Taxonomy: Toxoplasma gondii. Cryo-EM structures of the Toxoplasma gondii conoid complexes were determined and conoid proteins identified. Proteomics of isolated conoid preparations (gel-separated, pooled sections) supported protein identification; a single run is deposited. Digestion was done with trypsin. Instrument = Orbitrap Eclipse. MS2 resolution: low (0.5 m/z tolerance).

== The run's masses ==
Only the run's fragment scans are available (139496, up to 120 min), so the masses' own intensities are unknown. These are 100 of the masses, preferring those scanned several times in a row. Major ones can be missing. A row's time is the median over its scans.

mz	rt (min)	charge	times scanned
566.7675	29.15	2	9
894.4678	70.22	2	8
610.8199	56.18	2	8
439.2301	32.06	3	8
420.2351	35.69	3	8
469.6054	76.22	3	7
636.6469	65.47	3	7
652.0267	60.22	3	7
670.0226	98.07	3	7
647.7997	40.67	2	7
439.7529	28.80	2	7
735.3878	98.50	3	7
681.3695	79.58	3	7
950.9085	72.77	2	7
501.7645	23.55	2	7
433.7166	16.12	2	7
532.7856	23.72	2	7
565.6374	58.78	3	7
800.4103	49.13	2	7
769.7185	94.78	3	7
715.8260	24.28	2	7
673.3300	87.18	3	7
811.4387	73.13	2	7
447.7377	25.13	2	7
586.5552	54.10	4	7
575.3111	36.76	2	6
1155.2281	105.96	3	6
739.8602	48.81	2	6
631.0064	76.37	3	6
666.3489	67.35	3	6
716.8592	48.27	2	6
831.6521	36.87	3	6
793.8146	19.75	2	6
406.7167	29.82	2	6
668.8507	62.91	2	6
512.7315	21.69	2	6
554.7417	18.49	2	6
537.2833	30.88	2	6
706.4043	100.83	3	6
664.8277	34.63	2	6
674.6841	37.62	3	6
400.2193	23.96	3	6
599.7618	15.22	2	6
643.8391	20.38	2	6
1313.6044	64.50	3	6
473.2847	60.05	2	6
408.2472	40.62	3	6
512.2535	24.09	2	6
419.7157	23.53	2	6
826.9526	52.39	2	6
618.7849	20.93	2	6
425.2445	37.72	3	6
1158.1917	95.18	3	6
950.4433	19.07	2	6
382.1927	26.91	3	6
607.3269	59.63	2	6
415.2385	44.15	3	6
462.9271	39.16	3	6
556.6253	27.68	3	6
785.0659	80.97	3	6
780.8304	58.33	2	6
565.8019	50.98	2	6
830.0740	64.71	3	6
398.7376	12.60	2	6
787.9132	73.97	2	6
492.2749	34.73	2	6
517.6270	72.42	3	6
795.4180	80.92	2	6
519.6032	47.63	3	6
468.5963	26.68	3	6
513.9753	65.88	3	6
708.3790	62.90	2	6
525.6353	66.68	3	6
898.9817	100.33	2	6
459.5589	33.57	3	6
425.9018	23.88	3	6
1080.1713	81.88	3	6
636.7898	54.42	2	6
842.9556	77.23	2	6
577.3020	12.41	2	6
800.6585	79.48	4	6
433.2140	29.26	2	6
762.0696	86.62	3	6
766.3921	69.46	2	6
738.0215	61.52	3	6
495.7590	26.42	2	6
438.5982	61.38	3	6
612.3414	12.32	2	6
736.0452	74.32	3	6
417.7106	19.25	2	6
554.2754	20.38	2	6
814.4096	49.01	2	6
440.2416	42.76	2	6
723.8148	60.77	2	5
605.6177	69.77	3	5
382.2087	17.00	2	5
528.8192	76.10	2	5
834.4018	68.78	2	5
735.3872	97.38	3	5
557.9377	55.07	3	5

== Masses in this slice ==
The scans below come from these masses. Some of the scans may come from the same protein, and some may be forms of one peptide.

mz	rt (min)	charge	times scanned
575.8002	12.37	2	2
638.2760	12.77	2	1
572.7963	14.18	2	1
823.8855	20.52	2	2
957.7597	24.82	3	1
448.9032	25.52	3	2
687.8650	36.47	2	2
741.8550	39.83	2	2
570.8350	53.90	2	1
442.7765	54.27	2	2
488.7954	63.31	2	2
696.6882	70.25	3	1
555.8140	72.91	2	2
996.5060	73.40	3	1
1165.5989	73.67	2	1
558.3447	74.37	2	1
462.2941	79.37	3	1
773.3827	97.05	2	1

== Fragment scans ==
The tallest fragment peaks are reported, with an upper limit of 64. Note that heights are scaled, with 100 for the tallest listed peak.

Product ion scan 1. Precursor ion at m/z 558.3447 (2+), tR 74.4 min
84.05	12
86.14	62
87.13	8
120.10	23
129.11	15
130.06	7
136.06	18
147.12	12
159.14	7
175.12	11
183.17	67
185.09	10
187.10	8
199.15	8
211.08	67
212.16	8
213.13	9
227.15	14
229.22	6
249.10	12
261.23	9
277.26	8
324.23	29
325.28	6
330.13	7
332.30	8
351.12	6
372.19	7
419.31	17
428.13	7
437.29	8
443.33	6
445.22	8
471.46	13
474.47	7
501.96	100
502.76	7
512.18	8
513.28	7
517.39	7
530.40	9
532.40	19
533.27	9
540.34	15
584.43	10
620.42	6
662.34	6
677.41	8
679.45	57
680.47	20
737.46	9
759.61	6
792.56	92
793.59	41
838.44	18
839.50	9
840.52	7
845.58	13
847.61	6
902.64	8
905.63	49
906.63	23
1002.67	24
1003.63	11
Best match: LPILFISGQK - almost certain, 99%
From: Phospholipase/carboxylesterase (TGME49_254690, S8FDB7)
Marked peaks:
147.12 y1
332.30 y3
419.31 y4
532.40 y5
679.45 y6
792.56 y7
905.63 y8
1002.67 y9
501.96 y9²⁺
211.08 b2
324.23 b3
437.29 b4
584.43 b5
662.34 y6-NH3
183.17 a2
120.10 Imm-F
533.27 y5+i
680.47 y6+i
793.59 y7+i
906.63 y8+i
1003.63 y9+i

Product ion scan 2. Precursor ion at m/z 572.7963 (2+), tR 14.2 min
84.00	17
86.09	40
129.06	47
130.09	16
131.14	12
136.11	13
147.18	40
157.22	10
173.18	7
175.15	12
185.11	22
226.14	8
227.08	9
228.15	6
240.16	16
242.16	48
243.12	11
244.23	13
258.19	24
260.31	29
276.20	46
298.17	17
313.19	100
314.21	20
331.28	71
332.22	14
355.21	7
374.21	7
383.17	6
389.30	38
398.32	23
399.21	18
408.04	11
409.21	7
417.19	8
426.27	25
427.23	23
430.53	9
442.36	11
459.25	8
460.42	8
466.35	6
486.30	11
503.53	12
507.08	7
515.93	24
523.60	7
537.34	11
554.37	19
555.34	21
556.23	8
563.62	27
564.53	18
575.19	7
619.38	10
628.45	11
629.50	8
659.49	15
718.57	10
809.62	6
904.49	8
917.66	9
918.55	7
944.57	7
Best match: EATTNPTVSPK - more likely than not, 80%
From: Btz domain-containing protein (TGME49_229470, A0A125YWR7), if the peptide is right
Marked peaks:
147.18 y1
244.23 y2
331.28 y3
628.45 y6
944.57 y9
129.06 y1-H2O
226.14 y2-H2O
227.08 y2-NH3
313.19 y3-H2O
173.18 a2
563.62 p-H2O²⁺

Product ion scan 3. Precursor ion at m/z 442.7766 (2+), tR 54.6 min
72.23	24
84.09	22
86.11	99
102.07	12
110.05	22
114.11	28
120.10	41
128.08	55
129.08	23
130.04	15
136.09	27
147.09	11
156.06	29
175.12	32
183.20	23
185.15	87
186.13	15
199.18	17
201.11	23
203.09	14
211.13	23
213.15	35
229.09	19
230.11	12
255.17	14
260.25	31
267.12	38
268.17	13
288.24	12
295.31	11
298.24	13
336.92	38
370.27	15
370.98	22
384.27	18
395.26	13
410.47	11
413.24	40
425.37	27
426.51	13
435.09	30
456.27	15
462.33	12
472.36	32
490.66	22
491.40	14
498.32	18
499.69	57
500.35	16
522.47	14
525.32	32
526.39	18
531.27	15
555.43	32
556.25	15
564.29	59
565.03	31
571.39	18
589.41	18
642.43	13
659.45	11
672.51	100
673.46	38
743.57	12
Best match: no peptide assigned

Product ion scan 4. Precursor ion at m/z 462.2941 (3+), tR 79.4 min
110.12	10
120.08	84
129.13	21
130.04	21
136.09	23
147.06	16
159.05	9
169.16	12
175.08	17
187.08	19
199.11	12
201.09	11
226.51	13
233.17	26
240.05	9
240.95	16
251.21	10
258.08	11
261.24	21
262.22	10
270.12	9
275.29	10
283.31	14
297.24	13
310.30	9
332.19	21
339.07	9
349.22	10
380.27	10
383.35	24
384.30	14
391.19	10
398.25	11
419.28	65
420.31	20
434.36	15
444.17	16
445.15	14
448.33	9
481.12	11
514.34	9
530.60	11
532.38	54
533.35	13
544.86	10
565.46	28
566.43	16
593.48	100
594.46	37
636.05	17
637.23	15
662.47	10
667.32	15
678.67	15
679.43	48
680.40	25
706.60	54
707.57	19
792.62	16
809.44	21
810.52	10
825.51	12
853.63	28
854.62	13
Compared with scan 1, this peptide measures about 269.19 Da heavier. The peaks in common include that scan's y1, y3, y4, y5, y6 and y7. Moved by the same mass: scan 1's b3 to 593.48 (b5 here), b4 to 706.60 (b6 here), b5 to 853.63 (b7 here).
Best match: LRLPILFISGQK - almost certain, 99%
From: Phospholipase/carboxylesterase (TGME49_254690, S8FDB7)
Marked peaks:
147.06 y1
275.29 y2
332.19 y3
419.28 y4
532.38 y5
679.43 y6
792.62 y7
383.35 b3
240.95 b4²⁺
593.48 b5
297.24 b5²⁺
706.60 b6
853.63 b7
129.13 y1-H2O
514.34 y5-H2O
565.46 a5
120.08 Imm-F
420.31 y4+i
533.35 y5+i
594.46 b5+i
680.40 y6+i
707.57 b6+i
854.62 b7+i

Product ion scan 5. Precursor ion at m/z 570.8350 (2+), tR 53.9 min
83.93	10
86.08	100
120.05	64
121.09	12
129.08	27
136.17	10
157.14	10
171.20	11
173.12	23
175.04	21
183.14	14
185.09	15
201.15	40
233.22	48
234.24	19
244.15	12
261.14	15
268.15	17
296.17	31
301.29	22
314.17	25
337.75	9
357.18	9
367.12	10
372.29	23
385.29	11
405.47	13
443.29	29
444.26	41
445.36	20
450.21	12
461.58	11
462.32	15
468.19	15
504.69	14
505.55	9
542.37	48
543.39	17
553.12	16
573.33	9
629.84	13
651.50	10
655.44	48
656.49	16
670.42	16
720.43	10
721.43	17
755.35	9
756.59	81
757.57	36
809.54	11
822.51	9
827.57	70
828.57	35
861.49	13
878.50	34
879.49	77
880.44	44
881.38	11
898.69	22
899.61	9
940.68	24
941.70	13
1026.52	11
Best match: EALATLVAAGPK - almost certain, 99%
From: Uncharacterized protein (TGME49_304640, A0A125YTH9)
Marked peaks:
244.15 y2
301.29 y3
372.29 y4
443.29 y5
542.37 y6
655.44 y7
756.59 y8
827.57 y9
940.68 y10
201.15 b2
314.17 b3
385.29 b4
129.08 y1-H2O
809.54 y9-H2O
183.14 b2-H2O
296.17 b3-H2O
822.51 b9-H2O
879.49 b10-H2O
173.12 a2
357.18 a4
86.08 Imm-L/I
543.39 y6+i
656.49 y7+i
757.57 y8+i
828.57 y9+i
880.44 b10-H2O+i
941.70 y10+i

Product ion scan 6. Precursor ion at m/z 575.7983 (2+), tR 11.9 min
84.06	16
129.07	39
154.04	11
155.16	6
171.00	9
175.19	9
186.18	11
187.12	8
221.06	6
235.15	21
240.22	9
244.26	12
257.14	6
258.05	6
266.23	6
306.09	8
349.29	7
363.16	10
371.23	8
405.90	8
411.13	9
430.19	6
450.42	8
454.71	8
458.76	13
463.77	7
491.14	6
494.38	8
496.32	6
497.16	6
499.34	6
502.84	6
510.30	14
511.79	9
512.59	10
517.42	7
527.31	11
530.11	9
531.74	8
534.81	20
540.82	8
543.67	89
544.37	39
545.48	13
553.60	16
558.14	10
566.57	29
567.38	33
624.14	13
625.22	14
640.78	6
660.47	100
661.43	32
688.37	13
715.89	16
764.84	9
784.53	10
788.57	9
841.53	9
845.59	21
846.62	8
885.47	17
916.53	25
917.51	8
Best match: SM[+15.9949]AGKPLTSSR - almost certain, 99%
From: Uncharacterized protein (TGME49_304640, A0A125YTH9)
Marked peaks:
175.19 y1
349.29 y3
450.42 y4
660.47 y6
788.57 y7
845.59 y8
916.53 y9
235.15 b2
306.09 b3
363.16 b4
491.14 b5
244.26 y2-H2O
784.53 b8-H2O
661.43 y6+i
846.62 y8+i
917.51 y9+i

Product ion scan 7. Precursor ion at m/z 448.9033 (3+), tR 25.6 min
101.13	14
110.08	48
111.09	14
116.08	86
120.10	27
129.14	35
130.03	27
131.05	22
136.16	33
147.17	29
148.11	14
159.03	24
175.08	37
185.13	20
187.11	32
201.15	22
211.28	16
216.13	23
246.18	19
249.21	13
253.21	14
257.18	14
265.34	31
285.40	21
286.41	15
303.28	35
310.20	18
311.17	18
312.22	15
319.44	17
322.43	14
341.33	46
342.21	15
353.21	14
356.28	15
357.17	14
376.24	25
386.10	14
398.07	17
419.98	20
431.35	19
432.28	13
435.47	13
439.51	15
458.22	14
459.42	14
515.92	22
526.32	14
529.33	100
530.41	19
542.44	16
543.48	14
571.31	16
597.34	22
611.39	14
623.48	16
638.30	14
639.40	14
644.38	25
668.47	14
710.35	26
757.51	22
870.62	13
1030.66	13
Best match: VSQC[+57.0215]LLDPEKR - almost certain, 99%
From: DnaJ domain-containing protein (TGME49_259980, S8F1A9)
Marked peaks:
175.08 y1
303.28 y2
432.28 y3
529.33 y4
265.34 y4²⁺
644.38 y5
757.51 y6
870.62 y7
1030.66 y8
515.92 y8²⁺
623.48 y10²⁺
187.11 b2
458.22 b4-NH3
530.41 y4+i

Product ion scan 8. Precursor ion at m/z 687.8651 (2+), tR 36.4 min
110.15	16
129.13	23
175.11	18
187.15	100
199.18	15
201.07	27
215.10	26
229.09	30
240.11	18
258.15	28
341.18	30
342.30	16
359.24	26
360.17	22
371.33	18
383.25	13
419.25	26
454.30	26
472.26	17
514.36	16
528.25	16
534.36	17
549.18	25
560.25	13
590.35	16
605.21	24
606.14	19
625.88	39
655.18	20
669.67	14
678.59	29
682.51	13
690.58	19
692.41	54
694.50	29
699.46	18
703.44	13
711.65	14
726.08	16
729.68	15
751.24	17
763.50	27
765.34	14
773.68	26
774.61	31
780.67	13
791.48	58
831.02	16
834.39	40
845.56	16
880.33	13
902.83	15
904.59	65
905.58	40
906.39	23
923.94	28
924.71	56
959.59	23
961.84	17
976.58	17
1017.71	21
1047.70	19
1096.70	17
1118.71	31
Best match: EVVAAAASAASSAAAK - almost certain, 99%
From: Phospholipase/carboxylesterase (TGME49_254690, S8FDB7)
Marked peaks:
534.36 y6
605.21 y7
763.50 y9
834.39 y10
976.58 y12
1047.70 y13
229.09 b2
699.46 b8
129.13 y1-H2O
371.33 a4
201.07 a2 or y2-NH3

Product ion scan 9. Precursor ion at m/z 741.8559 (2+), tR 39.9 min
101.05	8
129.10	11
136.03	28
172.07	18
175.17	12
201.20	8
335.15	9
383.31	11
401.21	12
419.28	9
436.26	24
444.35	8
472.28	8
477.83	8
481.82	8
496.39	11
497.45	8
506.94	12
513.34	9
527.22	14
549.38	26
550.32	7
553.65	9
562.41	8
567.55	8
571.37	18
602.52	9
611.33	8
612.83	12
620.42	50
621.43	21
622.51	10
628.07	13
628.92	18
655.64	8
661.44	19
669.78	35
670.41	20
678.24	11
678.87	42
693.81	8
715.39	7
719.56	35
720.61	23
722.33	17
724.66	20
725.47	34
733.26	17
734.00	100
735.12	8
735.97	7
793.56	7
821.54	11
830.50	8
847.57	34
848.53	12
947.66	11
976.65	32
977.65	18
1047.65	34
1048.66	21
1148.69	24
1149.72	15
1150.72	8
Best match: GNYTAEQVALC[+57.0215]TR - almost certain, 99%
From: DnaJ domain-containing protein (TGME49_259980, S8F1A9)
Marked peaks:
175.17 y1
549.38 y4
620.42 y5
719.56 y6
847.57 y7
976.65 y8
1047.65 y9
1148.69 y10
172.07 b2
335.15 b3
830.50 y7-NH3
419.28 b4-NH3 or y3-NH3
436.26 y3 or b4
733.26 p-H2O²⁺
550.32 y4+i
621.43 y5+i
848.53 y7+i
977.65 y8+i
1048.66 y9+i
1149.72 y10+i

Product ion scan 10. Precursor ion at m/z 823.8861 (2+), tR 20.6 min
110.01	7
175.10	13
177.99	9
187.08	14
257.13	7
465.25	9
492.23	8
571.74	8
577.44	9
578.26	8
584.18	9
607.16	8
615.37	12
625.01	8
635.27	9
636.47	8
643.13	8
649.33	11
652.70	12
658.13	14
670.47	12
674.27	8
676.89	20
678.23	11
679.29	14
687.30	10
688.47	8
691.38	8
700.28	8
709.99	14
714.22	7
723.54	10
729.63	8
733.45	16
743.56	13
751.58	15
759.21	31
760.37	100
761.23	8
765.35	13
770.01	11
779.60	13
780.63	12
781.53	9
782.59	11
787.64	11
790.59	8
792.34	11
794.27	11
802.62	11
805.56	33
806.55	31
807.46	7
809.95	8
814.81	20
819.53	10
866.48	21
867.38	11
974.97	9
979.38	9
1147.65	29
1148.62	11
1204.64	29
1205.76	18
Best match: GEQQGPALTSTGESER - almost certain, 99%
From: Btz domain-containing protein (TGME49_229470, A0A125YWR7)
Marked peaks:
175.10 y1
577.44 y5
678.23 y6
765.35 y7
866.48 y8
979.38 y9
1147.65 y11
1204.64 y12
187.08 b2
814.81 p-H2O²⁺
867.38 y8+i
1148.62 y11+i
1205.76 y12+i

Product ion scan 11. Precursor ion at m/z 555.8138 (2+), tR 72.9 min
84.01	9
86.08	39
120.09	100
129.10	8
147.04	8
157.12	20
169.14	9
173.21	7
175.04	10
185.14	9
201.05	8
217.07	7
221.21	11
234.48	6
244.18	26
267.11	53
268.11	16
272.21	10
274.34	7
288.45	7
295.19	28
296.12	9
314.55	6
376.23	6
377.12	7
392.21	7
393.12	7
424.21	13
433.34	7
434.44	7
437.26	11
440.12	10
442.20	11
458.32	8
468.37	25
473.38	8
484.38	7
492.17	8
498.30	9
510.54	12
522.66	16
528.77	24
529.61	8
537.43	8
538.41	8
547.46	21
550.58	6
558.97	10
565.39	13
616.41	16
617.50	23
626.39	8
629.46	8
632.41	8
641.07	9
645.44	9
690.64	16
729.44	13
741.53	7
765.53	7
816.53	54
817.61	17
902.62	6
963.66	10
Best match: FFSLSATLPK - almost certain, 99%
From: Uncharacterized protein (TGME49_304640, A0A125YTH9)
Marked peaks:
147.04 y1
244.18 y2
458.32 y4
616.41 y6
729.44 y7
816.53 y8
963.66 y9
295.19 b2
129.10 y1-H2O
267.11 a2
86.08 Imm-L/I
817.61 y8+i

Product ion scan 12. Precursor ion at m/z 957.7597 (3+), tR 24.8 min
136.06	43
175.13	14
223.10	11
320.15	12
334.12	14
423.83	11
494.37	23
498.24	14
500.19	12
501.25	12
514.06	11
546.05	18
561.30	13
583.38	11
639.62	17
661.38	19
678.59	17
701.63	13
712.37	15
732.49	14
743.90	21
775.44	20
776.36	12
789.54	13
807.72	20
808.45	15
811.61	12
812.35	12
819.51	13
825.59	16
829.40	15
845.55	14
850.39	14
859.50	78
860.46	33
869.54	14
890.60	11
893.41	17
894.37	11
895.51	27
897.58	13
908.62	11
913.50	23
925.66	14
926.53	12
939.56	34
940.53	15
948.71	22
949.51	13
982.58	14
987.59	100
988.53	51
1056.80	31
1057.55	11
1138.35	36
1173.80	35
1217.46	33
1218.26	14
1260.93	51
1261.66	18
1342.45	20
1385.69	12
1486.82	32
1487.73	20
Best match: TSYSSAYSSSHVKPESADPDNSSSPGAR - almost certain, 99%
From: DnaJ domain-containing protein (TGME49_259980, S8F1A9)
Marked peaks:
175.13 y1
661.38 y7
775.44 y8
890.60 y9
987.59 y10
494.37 y10²⁺
1486.82 y15
743.90 y15²⁺
1056.80 y21²⁺
1138.35 y22²⁺
1217.46 y24²⁺
1260.93 y25²⁺
1342.45 y26²⁺
895.51 y26³⁺
829.40 b8-H2O
982.58 b19-H2O²⁺
1173.80 y23²⁺ or y12
1385.69 b13 or y27²⁺
136.06 Imm-Y
776.36 y8+i
988.53 y10+i
1487.73 y15+i

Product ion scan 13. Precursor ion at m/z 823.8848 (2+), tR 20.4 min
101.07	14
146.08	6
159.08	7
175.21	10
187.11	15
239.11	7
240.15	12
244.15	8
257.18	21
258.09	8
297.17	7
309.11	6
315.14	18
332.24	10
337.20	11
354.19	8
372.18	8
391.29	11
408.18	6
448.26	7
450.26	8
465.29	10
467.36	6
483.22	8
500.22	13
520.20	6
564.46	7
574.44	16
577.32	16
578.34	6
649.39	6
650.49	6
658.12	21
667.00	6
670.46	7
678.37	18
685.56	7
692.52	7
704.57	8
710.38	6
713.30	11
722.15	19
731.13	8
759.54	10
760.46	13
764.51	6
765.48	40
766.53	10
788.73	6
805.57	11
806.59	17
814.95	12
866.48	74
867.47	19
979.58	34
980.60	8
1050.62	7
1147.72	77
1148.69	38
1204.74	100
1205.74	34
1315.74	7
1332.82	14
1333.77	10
The same precursor as scan 10 and at about the same time. Shared peaks include scan 10's y1, y5, y6, y7, y8, y9, y11 and y12.
Best match: GEQQGPALTSTGESER - almost certain, 99%
From: Btz domain-containing protein (TGME49_229470, A0A125YWR7)
Marked peaks:
175.21 y1
391.29 y3
520.20 y4
577.32 y5
678.37 y6
765.48 y7
866.48 y8
979.58 y9
1050.62 y10
1147.72 y11
574.44 y11²⁺
1204.74 y12
1332.82 y13
667.00 y13²⁺
731.13 y14²⁺
187.11 b2
315.14 b3
500.22 b5
658.12 y13-H2O²⁺
722.15 y14-H2O²⁺
297.17 b3-H2O
483.22 b5-NH3
650.49 b7-H2O
764.51 b8-NH3
159.08 a2
814.95 p-H2O²⁺
578.34 y5+i
766.53 y7+i
867.47 y8+i
980.60 y9+i
1148.69 y11+i
1205.74 y12+i
1333.77 y13+i

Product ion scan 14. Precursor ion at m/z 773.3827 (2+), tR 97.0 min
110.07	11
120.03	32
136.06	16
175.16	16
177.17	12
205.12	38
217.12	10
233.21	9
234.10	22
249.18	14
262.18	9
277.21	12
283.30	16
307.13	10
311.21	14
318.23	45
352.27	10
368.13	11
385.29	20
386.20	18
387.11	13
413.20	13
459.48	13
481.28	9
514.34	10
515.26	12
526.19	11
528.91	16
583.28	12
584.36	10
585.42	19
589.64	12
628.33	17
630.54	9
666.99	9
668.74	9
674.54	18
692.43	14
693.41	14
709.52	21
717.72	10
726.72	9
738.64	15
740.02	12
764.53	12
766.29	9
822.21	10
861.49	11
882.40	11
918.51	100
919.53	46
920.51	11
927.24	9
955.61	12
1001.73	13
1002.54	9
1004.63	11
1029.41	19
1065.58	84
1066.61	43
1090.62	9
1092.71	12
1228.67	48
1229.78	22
Best match: GFLYFFPC[+57.0215]EPLR - almost certain, 99%
From: Uncharacterized protein (TGME49_304640, A0A125YTH9)
Marked peaks:
175.16 y1
385.29 y3
514.34 y4
918.51 y7
1065.58 y8
1228.67 y9
205.12 b2
318.23 b3
481.28 b4
628.33 b5
177.17 a2
764.53 p-H2O²⁺
120.03 Imm-F
136.06 Imm-Y
919.53 y7+i
1066.61 y8+i
1229.78 y9+i

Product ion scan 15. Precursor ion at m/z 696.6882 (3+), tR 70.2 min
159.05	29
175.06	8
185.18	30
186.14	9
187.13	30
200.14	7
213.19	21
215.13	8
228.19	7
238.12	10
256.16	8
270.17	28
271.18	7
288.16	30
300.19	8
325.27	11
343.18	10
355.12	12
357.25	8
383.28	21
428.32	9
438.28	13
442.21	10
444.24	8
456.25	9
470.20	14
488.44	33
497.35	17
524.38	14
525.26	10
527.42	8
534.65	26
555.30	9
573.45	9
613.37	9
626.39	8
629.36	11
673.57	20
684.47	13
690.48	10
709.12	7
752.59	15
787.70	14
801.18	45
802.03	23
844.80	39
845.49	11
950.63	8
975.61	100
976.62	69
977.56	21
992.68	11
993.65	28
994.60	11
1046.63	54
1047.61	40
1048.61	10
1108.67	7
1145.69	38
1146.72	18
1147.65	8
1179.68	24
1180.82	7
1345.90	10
Best match: DATLSPSASLVAPGHAFAYGR - almost certain, 99%
From: Uncharacterized protein (TGME49_304640, A0A125YTH9)
Marked peaks:
613.37 y5
684.47 y6
975.61 y9
1046.63 y10
1145.69 y11
573.45 y11²⁺
1345.90 y13
673.57 y13²⁺
709.12 y14²⁺
752.59 y15²⁺
801.18 y16²⁺
534.65 y16³⁺
844.80 y17²⁺
187.13 b2
288.16 b3
215.13 y2-NH3
270.17 b3-H2O
383.28 b4-H2O
488.44 b5 or y9²⁺
976.62 y9+i
1047.61 y10+i
1146.72 y11+i

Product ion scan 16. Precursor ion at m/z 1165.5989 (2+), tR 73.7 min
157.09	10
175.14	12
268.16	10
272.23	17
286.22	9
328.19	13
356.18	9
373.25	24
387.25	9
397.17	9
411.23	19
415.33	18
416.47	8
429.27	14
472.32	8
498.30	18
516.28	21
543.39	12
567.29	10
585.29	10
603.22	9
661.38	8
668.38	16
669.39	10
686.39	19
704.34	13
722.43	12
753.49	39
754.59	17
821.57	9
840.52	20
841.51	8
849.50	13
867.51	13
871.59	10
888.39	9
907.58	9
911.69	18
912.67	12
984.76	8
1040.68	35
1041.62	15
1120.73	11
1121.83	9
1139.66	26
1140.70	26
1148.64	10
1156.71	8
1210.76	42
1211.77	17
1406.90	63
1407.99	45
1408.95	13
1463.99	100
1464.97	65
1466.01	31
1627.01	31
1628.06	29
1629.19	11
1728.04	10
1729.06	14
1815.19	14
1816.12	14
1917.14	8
Best match: SPTETSTYGPVAVEASPLAVTPR - almost certain, 99%
From: Uncharacterized protein (TGME49_304640, A0A125YTH9)
Marked peaks:
175.14 y1
272.23 y2
373.25 y3
472.32 y4
543.39 y5
753.49 y7
840.52 y8
911.69 y9
1040.68 y10
1139.66 y11
1210.76 y12
1406.90 y14
1463.99 y15
1627.01 y16
1728.04 y17
1815.19 y18
286.22 b3
415.33 b4
516.28 b5
603.22 b6
704.34 b7
867.51 b8
1120.73 b11
356.18 y3-NH3
268.16 b3-H2O
397.17 b4-H2O
498.30 b5-H2O
585.29 b6-H2O
686.39 b7-H2O
849.50 b8-H2O
387.25 a4
157.09 a2 or y1-H2O
1156.71 p-H2O²⁺
754.59 y7+i
841.51 y8+i
912.67 y9+i
1041.62 y10+i
1121.83 b11+i
1211.77 y12+i
1407.99 y14+i
1464.97 y15+i
1628.06 y16+i
1816.12 y18+i

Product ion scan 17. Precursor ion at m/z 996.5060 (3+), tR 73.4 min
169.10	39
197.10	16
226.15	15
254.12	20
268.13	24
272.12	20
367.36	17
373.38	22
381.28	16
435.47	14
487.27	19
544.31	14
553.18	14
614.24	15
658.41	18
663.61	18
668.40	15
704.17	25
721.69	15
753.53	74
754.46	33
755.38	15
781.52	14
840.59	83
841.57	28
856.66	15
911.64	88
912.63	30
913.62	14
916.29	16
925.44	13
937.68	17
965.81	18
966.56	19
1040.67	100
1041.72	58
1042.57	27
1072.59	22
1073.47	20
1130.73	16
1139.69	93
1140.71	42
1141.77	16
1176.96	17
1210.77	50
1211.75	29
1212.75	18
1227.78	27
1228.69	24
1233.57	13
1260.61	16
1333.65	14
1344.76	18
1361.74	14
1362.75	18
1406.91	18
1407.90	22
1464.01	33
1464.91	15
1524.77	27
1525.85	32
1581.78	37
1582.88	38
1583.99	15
Against scan 16, this peptide measures about 657.31 Da heavier. The peaks in common include scan 16's y7, y8, y9, y10, y11, y12, y14 and y15. Shifted by that mass: scan 16's b4 to 1072.59 (b10 here), b6 to 1260.61 (b12 here), b7 to 1361.74 (b13 here), b8 to 1524.77 (b14 here).
Best match: TDLDGRSPTETSTYGPVAVEASPLAVTPR - almost certain, 99%
From: Uncharacterized protein (TGME49_304640, A0A125YTH9)
Marked peaks:
753.53 y7
840.59 y8
911.64 y9
1040.67 y10
1139.69 y11
1210.77 y12
1406.91 y14
704.17 y14²⁺
1464.01 y15
658.41 b6
1072.59 b10
1260.61 b12
1361.74 b13
1524.77 b14
1581.78 b15
1344.76 b13-NH3
272.12 y2 or y5²⁺
373.38 y3 or b7²⁺
754.46 y7+i
841.57 y8+i
912.63 y9+i
1041.72 y10+i
1140.71 y11+i
1211.75 y12+i
1464.91 y15+i
1525.85 b14+i
1582.88 b15+i

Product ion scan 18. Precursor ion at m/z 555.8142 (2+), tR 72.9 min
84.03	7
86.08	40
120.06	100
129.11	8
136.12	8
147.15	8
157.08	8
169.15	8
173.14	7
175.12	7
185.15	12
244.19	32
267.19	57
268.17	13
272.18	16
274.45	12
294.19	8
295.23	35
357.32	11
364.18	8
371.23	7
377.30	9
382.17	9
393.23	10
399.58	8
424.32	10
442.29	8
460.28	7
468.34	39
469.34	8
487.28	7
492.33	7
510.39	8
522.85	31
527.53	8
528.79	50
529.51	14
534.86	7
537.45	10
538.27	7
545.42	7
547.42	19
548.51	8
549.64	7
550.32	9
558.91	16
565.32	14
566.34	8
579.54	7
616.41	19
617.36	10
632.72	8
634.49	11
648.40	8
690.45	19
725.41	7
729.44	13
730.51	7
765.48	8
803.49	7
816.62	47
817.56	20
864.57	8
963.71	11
Same precursor as scan 11 and at about the same time. Shared peaks include scan 11's b2, y1, y2, y6, y7, y8 and y9.
Best match: FFSLSATLPK - almost certain, 99%
From: Uncharacterized protein (TGME49_304640, A0A125YTH9)
Marked peaks:
147.15 y1
244.19 y2
357.32 y3
529.51 y5
616.41 y6
729.44 y7
816.62 y8
963.71 y9
295.23 b2
382.17 b3
129.11 y1-H2O
364.18 b3-H2O
267.19 a2
86.08 Imm-L/I
617.36 y6+i
730.51 y7+i
817.56 y8+i

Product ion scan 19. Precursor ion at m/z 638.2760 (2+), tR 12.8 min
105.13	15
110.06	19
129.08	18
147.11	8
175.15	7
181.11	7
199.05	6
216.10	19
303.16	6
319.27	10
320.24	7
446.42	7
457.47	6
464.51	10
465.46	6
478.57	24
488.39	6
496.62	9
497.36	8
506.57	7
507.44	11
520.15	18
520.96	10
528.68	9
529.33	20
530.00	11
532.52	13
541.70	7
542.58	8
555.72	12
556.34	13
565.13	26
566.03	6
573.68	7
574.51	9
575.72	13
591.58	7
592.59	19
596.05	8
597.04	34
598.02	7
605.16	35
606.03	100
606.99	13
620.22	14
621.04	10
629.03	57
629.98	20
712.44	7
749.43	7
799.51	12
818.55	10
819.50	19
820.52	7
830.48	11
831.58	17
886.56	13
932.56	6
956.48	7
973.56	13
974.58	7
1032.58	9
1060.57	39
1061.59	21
Best match: SQSSSSFSSSER - almost certain, 99%
From: DnaJ domain-containing protein (TGME49_259980, S8F1A9)
Marked peaks:
175.15 y1
565.13 y5
712.44 y6
799.51 y7
886.56 y8
973.56 y9
1060.57 y10
216.10 b2
303.16 b3
956.48 y9-NH3
199.05 b2-NH3
478.57 y4 or y9-H2O²⁺
629.03 p-H2O²⁺
566.03 y5+i
974.58 y9+i
1061.59 y10+i

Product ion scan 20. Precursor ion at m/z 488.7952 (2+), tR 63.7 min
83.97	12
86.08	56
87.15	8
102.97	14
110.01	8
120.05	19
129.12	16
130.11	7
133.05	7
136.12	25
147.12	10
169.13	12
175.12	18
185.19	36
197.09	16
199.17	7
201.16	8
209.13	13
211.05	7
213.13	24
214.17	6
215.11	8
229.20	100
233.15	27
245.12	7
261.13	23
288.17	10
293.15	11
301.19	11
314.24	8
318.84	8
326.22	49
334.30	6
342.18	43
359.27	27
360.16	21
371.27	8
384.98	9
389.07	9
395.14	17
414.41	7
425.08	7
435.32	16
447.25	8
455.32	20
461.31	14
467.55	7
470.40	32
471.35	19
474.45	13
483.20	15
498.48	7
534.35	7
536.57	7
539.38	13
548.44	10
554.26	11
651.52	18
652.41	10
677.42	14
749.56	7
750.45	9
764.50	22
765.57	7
Best match: not identified

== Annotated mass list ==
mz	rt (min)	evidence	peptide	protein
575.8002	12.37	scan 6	SM[+15.9949]AGKPLTSSR	Uncharacterized protein (A0A125YTH9)
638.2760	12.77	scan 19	SQSSSSFSSSER	DnaJ domain-containing protein (S8F1A9)
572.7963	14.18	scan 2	EATTNPTVSPK (uncertain)	Btz domain-containing protein (A0A125YWR7), if the peptide is right
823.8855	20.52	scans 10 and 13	GEQQGPALTSTGESER	Btz domain-containing protein (A0A125YWR7)
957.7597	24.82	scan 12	TSYSSAYSSSHVKPESADPDNSSSPGAR	DnaJ domain-containing protein (S8F1A9)
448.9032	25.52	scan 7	VSQC[+57.0215]LLDPEKR	DnaJ domain-containing protein (S8F1A9)
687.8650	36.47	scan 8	EVVAAAASAASSAAAK	Phospholipase/carboxylesterase (S8FDB7)
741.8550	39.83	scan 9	GNYTAEQVALC[+57.0215]TR	DnaJ domain-containing protein (S8F1A9)
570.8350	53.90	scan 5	EALATLVAAGPK	Uncharacterized protein (A0A125YTH9)
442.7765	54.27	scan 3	unassigned	-
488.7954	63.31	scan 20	unassigned	-
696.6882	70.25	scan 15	DATLSPSASLVAPGHAFAYGR	Uncharacterized protein (A0A125YTH9)
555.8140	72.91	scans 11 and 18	FFSLSATLPK	Uncharacterized protein (A0A125YTH9)
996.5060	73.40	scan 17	TDLDGRSPTETSTYGPVAVEASPLAVTPR	Uncharacterized protein (A0A125YTH9)
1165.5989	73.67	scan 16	SPTETSTYGPVAVEASPLAVTPR	Uncharacterized protein (A0A125YTH9)
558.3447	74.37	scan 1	LPILFISGQK	Phospholipase/carboxylesterase (S8FDB7)
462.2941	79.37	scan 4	LRLPILFISGQK	Phospholipase/carboxylesterase (S8FDB7)
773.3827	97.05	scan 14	GFLYFFPC[+57.0215]EPLR	Uncharacterized protein (A0A125YTH9)

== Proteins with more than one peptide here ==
- Scans 1, 4 and 8: 3 peptides of Phospholipase/carboxylesterase (TGME49_254690, S8FDB7). These scans cover residues 256-267 and 432-447 of its 497 residues.
- Scans 5, 6, 11, 14, 15, 16, 17 and 18: 7 peptides of Uncharacterized protein (TGME49_304640, A0A125YTH9). These scans cover residues 620-631, 676-685, 798-809, 820-840, 887-915 and 1089-1099 of its 1167 residues.
- Scans 7, 9, 12 and 19: 4 peptides of DnaJ domain-containing protein (TGME49_259980, S8F1A9). These scans cover residues 117-144, 165-176, 195-207 and 260-270 of its 476 residues.